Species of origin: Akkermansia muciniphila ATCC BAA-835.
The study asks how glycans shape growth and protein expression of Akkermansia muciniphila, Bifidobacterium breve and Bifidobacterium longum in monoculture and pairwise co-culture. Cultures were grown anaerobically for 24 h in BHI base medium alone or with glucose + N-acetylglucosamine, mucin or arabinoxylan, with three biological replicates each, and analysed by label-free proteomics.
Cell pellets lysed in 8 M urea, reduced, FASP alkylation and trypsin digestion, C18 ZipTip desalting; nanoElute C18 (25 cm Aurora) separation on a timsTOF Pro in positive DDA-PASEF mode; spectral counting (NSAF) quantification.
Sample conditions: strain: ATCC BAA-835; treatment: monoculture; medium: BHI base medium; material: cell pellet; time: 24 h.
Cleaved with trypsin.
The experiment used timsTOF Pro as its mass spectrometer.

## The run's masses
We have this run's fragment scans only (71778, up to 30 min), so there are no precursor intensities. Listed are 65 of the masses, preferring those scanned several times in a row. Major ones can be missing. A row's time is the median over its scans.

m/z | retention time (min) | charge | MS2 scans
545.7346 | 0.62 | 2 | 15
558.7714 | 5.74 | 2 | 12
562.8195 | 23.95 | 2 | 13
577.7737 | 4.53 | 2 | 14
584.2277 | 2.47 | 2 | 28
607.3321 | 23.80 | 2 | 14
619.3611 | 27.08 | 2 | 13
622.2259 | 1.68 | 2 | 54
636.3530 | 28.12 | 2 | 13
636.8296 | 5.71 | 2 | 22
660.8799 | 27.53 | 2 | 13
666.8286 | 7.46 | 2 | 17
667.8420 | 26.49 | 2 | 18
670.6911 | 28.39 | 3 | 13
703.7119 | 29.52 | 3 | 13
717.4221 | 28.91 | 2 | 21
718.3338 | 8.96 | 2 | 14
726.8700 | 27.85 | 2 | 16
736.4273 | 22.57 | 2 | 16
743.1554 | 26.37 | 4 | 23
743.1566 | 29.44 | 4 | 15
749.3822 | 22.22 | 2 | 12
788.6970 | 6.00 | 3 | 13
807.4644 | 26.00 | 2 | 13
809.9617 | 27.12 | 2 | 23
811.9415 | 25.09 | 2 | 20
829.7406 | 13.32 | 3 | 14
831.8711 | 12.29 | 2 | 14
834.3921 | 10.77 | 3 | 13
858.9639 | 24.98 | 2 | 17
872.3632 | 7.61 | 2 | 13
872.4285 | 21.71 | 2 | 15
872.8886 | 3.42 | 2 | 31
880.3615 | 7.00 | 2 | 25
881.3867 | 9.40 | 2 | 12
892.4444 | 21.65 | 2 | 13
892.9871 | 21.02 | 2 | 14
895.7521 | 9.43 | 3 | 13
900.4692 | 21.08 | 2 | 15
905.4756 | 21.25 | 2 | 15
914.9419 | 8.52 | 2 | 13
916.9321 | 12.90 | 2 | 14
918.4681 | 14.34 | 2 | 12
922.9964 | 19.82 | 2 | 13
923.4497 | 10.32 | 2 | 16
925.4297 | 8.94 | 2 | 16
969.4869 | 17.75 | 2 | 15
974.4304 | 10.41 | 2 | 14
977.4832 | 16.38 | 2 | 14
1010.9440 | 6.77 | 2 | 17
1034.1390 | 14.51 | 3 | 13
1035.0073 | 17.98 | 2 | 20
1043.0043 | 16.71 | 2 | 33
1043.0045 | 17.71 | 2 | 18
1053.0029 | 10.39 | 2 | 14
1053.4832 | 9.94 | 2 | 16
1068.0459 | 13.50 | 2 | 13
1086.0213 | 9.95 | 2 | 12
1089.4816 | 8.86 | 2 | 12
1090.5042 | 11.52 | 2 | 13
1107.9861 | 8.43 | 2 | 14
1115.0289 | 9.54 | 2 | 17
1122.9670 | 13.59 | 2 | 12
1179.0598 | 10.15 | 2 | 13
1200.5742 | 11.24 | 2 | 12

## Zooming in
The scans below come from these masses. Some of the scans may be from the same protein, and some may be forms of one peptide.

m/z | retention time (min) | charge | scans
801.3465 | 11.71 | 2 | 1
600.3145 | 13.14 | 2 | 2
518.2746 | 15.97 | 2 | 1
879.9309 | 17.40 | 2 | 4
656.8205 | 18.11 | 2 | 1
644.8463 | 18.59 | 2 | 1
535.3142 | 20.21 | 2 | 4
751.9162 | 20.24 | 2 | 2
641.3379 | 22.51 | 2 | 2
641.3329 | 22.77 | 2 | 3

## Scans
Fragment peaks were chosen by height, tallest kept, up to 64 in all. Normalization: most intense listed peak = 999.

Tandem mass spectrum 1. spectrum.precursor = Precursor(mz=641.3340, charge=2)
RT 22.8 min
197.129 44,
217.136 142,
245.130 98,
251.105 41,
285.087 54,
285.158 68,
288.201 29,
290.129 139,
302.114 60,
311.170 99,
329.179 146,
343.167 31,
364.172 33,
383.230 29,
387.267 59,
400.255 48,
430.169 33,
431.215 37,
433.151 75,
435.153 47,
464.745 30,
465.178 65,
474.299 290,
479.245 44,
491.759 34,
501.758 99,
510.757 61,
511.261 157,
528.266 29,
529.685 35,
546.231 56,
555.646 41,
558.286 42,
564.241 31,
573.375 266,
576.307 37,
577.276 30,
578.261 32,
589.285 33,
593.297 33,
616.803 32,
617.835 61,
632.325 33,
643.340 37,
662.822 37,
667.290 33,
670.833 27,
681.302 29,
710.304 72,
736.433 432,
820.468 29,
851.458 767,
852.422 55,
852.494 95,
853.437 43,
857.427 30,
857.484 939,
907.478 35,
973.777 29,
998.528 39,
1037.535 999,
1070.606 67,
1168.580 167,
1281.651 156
Labelled peaks:
ion	m/z
y3 +IVR	387.267
y4 +S	474.299
y5 +V	573.375
y6 +Y	736.433
y7 +D	851.458
y8 +W	1037.535
y9 +M	1168.580
b2 +LM	245.130
b3 +W	431.215
b4 +D	546.231
y8-NH3 2+	510.757
a2	217.136
precursor-H2O 2+	632.325
precursor	1281.651
int(WD)	302.114
int(MWD)	433.151
int(WDYV)	564.241
Interpretation: LMWDYVSIVR (99%)
Source protein: L-aspartate oxidase (Amuc_1079, B2UR20)

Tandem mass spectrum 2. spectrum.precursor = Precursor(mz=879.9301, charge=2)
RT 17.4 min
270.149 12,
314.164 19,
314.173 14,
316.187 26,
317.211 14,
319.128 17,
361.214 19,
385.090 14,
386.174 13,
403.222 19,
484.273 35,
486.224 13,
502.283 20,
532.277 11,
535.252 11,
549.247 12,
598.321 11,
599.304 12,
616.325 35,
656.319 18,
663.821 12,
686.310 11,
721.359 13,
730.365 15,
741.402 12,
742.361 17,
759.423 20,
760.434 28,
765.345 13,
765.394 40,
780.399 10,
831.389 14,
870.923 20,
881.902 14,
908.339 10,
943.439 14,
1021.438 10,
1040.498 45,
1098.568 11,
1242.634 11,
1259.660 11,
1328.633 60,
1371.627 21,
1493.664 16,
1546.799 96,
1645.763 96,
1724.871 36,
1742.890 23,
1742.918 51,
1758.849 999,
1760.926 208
Labelled peaks:
ion	m/z
y3 +VSR	361.214
y15	1645.763
b5	532.277
b10	1021.438
precursor-H2O 2+	870.923
precursor	1758.849
Interpretation: LPSSFTSGEDTLYVSR (90%)
Source protein: Glycosyl transferase family 2 (Amuc_0941, B2UQN8)

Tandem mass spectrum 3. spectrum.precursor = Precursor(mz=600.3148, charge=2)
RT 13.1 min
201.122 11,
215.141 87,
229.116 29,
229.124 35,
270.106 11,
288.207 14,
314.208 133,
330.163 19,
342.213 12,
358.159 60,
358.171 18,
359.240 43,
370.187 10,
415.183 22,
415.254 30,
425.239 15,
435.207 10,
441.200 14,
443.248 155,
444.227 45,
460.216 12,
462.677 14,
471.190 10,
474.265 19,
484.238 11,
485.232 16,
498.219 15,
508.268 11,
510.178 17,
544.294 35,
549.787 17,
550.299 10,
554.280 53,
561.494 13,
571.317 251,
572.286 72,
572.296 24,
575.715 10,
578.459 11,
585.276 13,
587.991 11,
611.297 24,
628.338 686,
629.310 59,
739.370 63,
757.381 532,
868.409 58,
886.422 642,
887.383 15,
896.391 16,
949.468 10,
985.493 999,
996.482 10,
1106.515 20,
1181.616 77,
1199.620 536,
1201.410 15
Labelled peaks:
ion	m/z
y2 +IR	288.207
y3 +A	359.240
y4 +D	474.265
y5 +P	571.317
y6 +G	628.338
y7 +E	757.381
y8 +E	886.422
y9 +V	985.493
y10 2+ +I	549.787
b2 +TI	215.141
b3 +V	314.208
b4 +E	443.248
b5 +E	572.296
b6 +G	629.310
y3-NH3	342.213
y7-H2O	739.370
y7-H2O 2+	370.187
y8-H2O	868.409
y8-NH3 2+	435.207
y9-H2O 2+	484.238
b4-H2O	425.239
b5-H2O	554.280
b6-H2O	611.297
a4	415.254
a5	544.294
precursor	1199.620
int(VE-CO)	201.122
int(VE)	229.116
int(GPD)	270.106
int(VEE)	358.159
int(VEEG)	415.183
Interpretation: TIVEEGPDAIR (99%)
Source protein: L-aspartate oxidase (Amuc_1079, B2UR20)

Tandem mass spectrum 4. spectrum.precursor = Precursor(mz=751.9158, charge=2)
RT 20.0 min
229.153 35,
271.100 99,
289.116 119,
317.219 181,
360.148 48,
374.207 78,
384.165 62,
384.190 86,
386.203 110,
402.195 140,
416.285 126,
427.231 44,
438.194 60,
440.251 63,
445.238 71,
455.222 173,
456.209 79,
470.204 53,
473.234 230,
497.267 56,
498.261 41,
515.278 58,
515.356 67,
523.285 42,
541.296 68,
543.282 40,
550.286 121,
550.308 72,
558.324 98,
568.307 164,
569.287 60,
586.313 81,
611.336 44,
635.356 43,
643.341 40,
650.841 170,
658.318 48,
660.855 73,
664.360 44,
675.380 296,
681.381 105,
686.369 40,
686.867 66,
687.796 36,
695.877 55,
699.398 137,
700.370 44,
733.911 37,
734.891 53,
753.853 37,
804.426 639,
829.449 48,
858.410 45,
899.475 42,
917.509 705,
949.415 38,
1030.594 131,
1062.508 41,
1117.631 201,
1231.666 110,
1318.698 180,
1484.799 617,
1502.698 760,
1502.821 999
Labelled peaks:
ion	m/z
y3 +VAK	317.219
y4 +V	416.285
y5 +V	515.356
y6 +C[Carbamidomethyl]	675.380
y7 +E	804.426
y8 +L	917.509
y9 +L	1030.594
y10 +S	1117.631
y11 +N	1231.666
y12 +S	1318.698
b4	386.203
b5 +S	473.234
b6 +L	586.313
b7 +L	699.398
y10-H2O 2+	550.308
y12-H2O 2+	650.841
y13-H2O 2+	686.369
y13-NH3 2+	686.867
b5-H2O	455.222
b5-NH3	456.209
b6-H2O	568.307
b6-NH3	569.287
b7-H2O	681.381
a5	445.238
a6	558.324
precursor	1502.821
int(SNS-H2O)	271.100
int(SNS)	289.116
int(ASNS)	360.148
int(SNSL)	402.195
Interpretation: LASNSLLEC[Carbamidomethyl]VVVAK (99%)
Source protein: L-aspartate oxidase (Amuc_1079, B2UR20)

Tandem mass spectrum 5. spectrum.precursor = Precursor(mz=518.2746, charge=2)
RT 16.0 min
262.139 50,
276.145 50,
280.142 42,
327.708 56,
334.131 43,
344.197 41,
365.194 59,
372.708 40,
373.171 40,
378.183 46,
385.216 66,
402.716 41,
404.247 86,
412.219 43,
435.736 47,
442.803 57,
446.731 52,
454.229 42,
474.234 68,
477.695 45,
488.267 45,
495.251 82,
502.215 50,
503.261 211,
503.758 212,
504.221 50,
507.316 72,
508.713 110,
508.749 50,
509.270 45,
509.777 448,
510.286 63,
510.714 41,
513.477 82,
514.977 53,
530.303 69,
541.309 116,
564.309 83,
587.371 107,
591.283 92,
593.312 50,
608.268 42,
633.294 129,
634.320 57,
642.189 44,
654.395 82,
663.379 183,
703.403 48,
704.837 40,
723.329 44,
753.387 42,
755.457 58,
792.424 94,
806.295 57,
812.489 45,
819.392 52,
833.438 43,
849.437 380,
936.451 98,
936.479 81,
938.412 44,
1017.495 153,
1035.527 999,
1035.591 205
Labelled peaks:
ion	m/z
y4	564.309
y5 +V	663.379
y6 +E	792.424
y7 +G	849.437
y8 +S	936.479
b4	373.171
b5-H2O	454.229
precursor-H2O 2+	509.270
Interpretation: VSGEVEIFR (90%)
Source protein: L-aspartate oxidase (Amuc_1079, B2UR20)

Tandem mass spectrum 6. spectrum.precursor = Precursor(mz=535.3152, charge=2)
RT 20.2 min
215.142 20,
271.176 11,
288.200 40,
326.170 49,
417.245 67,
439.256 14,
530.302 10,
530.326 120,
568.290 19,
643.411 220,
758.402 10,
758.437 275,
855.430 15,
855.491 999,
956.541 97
Labelled peaks:
ion	m/z
y2 +LR	288.200
y3 +E	417.245
y4 +L	530.326
y5 +I	643.411
y6 +D	758.437
y7 +P	855.491
y8 +T	956.541
b2 +IT	215.142
y2-NH3	271.176
int(PDI)	326.170
int(PDIL)	439.256
Interpretation: ITPDILELR (99%)
Source protein: L-aspartate oxidase (Amuc_1079, B2UR20)

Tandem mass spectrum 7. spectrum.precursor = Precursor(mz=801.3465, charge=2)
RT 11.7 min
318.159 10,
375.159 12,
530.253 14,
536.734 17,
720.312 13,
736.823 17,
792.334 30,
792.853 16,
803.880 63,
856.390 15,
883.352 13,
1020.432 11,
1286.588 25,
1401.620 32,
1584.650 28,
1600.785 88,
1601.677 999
Labelled peaks:
ion	m/z
y7	856.390
y9 2+ +SE	536.734
y11 +IT	1286.588
y12 +D	1401.620
y13 2+ +A	736.823
b5	530.253
precursor-NH3 2+	792.853
Interpretation: EADITSEHVC[Carbamidomethyl]GMPR (90%)
Source protein: Glycosyl transferase family 2 (Amuc_0941, B2UQN8)

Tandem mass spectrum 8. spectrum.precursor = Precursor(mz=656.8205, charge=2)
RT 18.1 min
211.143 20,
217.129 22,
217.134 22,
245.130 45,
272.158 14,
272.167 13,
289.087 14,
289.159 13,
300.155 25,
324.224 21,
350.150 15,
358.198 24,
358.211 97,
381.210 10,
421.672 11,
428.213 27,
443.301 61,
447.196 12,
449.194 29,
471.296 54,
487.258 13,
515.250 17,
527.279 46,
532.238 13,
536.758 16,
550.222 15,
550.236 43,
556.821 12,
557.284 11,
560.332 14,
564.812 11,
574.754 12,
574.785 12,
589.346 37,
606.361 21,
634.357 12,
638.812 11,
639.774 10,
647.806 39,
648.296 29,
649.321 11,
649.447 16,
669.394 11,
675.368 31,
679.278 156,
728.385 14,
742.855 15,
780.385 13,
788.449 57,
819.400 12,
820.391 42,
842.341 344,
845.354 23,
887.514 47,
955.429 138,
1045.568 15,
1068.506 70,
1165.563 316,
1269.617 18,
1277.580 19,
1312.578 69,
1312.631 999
Labelled peaks:
ion	m/z
y2 +NR	289.159
y3 +C[Carbamidomethyl]	449.194
y4 +T	550.236
y5 +E	679.278
y6 +Y	842.341
y6 2+	421.672
y7 +I	955.429
y8 +L	1068.506
y9 +P	1165.563
b2 +FP	245.130
b3 +L	358.211
b4 +I	471.296
b5 +Y	634.357
a2	217.134
a4	443.301
a5	606.361
precursor-H2O 2+	647.806
precursor-NH3 2+	648.296
precursor	1312.631
int(PL)	211.143
int(PLI)	324.224
Interpretation: FPLIYETC[Carbamidomethyl]NR (99%)
Source protein: L-aspartate oxidase (Amuc_1079, B2UR20)

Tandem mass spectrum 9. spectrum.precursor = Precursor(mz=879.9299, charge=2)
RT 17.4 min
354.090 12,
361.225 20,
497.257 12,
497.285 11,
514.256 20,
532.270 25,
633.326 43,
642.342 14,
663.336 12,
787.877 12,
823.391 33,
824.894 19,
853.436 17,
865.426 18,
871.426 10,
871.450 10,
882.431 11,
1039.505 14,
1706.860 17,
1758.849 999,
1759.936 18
Labelled peaks:
ion	m/z
y3 +VSR	361.225
y7	853.436
y9 +GE	1039.505
y15 2+	823.391
b5	532.270
b6 +T	633.326
b5-H2O	514.256
precursor-NH3 2+	871.426
precursor	1758.849
Interpretation: LPSSFTSGEDTLYVSR (90%)
Source protein: Glycosyl transferase family 2 (Amuc_0941, B2UQN8)

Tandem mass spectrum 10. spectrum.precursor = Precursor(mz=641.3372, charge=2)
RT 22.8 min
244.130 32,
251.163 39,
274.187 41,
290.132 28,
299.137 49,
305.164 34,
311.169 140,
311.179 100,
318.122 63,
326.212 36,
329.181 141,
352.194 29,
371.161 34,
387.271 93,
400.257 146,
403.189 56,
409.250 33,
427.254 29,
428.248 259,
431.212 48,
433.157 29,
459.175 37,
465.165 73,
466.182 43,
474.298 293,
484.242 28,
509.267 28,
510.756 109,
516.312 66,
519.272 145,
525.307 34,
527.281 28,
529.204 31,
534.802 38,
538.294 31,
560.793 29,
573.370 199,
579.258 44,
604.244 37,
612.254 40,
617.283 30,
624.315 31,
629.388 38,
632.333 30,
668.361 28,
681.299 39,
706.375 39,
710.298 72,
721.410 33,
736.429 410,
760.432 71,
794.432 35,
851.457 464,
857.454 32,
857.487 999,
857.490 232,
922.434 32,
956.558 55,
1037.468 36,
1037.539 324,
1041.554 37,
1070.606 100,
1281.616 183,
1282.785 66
The same precursor as scan 1 and at about the same time. Recurring here: scan 1's b3, y3, y4, y5, y6, y7 and y8.
Labelled peaks:
ion	m/z
y2 +VR	274.187
y3 +I	387.271
y4 +S	474.298
y5 +V	573.370
y6 +Y	736.429
y7 +D	851.457
y8 +W	1037.539
y8 2+	519.272
b3 +LMW	431.212
y8-NH3 2+	510.756
precursor-H2O 2+	632.333
Interpretation: LMWDYVSIVR (99%)
Source protein: L-aspartate oxidase (Amuc_1079, B2UR20)

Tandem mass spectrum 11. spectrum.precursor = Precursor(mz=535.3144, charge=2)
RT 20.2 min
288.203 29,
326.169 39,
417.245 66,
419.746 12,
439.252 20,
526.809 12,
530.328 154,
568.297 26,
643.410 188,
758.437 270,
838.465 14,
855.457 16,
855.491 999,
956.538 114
Same precursor as scan 6 and at about the same time. The peaks in common include scan 6's y2, y3, y4, y5, y6, y7 and y8.
Labelled peaks:
ion	m/z
y2 +LR	288.203
y3 +E	417.245
y4 +L	530.328
y5 +I	643.410
y6 +D	758.437
y7 +P	855.491
y8 +T	956.538
y7-NH3	838.465
int(PDI)	326.169
int(PDIL)	439.252
int(PDILE)	568.297
Interpretation: ITPDILELR (99%)
Source protein: L-aspartate oxidase (Amuc_1079, B2UR20)

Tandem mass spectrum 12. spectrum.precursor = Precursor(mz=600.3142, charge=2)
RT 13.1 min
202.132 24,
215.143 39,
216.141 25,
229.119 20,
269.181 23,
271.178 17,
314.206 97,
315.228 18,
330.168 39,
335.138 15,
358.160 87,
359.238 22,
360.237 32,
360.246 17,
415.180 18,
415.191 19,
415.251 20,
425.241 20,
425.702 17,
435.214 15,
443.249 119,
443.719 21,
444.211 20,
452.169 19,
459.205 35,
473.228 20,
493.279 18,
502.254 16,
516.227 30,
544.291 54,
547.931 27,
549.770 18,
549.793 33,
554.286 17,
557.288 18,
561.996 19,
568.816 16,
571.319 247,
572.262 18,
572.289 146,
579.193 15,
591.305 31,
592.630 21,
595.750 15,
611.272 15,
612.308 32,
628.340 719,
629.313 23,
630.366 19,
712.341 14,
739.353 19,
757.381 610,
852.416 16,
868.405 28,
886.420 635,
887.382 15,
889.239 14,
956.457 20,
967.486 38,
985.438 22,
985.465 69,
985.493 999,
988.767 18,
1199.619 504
Same precursor as scan 3 and at about the same time. The peaks in common include that scan's b6, y3, y5, y6, y7, y8, y9 and y10 2+.
Labelled peaks:
ion	m/z
y3 +AIR	359.238
y5 +PD	571.319
y6 +G	628.340
y7 +E	757.381
y8 +E	886.420
y8 2+	443.719
y9 +V	985.493
y10 2+ +I	549.793
b3 +TIV	314.206
b4 +E	443.249
b5 +E	572.289
b6 +G	629.313
y2-NH3	271.178
y8-H2O	868.405
y9-H2O	967.486
b4-H2O	425.241
b5-H2O	554.286
a4	415.251
precursor-H2O 2+	591.305
precursor	1199.619
int(VE)	229.119
int(VEE)	358.160
int(VEEG)	415.180
Interpretation: TIVEEGPDAIR (99%)
Source protein: L-aspartate oxidase (Amuc_1079, B2UR20)

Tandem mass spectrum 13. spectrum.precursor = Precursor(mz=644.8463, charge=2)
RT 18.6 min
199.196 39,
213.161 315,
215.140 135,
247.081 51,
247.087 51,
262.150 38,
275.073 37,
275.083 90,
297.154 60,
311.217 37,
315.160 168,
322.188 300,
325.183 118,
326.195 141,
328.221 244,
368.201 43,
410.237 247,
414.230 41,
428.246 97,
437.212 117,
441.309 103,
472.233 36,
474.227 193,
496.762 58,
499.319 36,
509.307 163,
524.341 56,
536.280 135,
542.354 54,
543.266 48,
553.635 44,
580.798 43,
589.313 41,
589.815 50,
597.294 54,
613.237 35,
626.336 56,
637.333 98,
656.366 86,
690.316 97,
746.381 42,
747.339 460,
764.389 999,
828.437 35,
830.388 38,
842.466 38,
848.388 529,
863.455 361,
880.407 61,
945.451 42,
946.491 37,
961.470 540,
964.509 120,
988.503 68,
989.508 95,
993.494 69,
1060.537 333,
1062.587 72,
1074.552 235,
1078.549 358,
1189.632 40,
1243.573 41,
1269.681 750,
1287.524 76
Labelled peaks: no ion series assigned
Interpretation: no reliable match

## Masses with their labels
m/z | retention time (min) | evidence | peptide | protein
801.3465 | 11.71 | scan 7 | EADITSEHVC[Carbamidomethyl]GMPR | Glycosyl transferase family 2 (B2UQN8)
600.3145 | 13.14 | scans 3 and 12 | TIVEEGPDAIR | L-aspartate oxidase (B2UR20)
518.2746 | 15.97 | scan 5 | VSGEVEIFR | L-aspartate oxidase (B2UR20)
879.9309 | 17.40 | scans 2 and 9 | LPSSFTSGEDTLYVSR | Glycosyl transferase family 2 (B2UQN8)
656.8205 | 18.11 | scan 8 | FPLIYETC[Carbamidomethyl]NR | L-aspartate oxidase (B2UR20)
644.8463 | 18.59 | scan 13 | unknown | -
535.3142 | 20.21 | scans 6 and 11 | ITPDILELR | L-aspartate oxidase (B2UR20)
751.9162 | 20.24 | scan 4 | LASNSLLEC[Carbamidomethyl]VVVAK | L-aspartate oxidase (B2UR20)
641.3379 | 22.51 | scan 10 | LMWDYVSIVR | L-aspartate oxidase (B2UR20)
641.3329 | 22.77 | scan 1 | LMWDYVSIVR | L-aspartate oxidase (B2UR20)

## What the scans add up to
- Scans 1, 3, 4, 5, 6, 8, 10, 11 and 12: 6 peptides of L-aspartate oxidase (Amuc_1079, B2UR20). These scans cover residues 80-90, 180-188, 322-331, 384-397, 446-455 and 483-491 of its 534 residues.
- Scans 2, 7 and 9: 2 peptides of Glycosyl transferase family 2 (Amuc_0941, B2UQN8). These scans cover residues 192-207 and 299-312 of its 376 residues.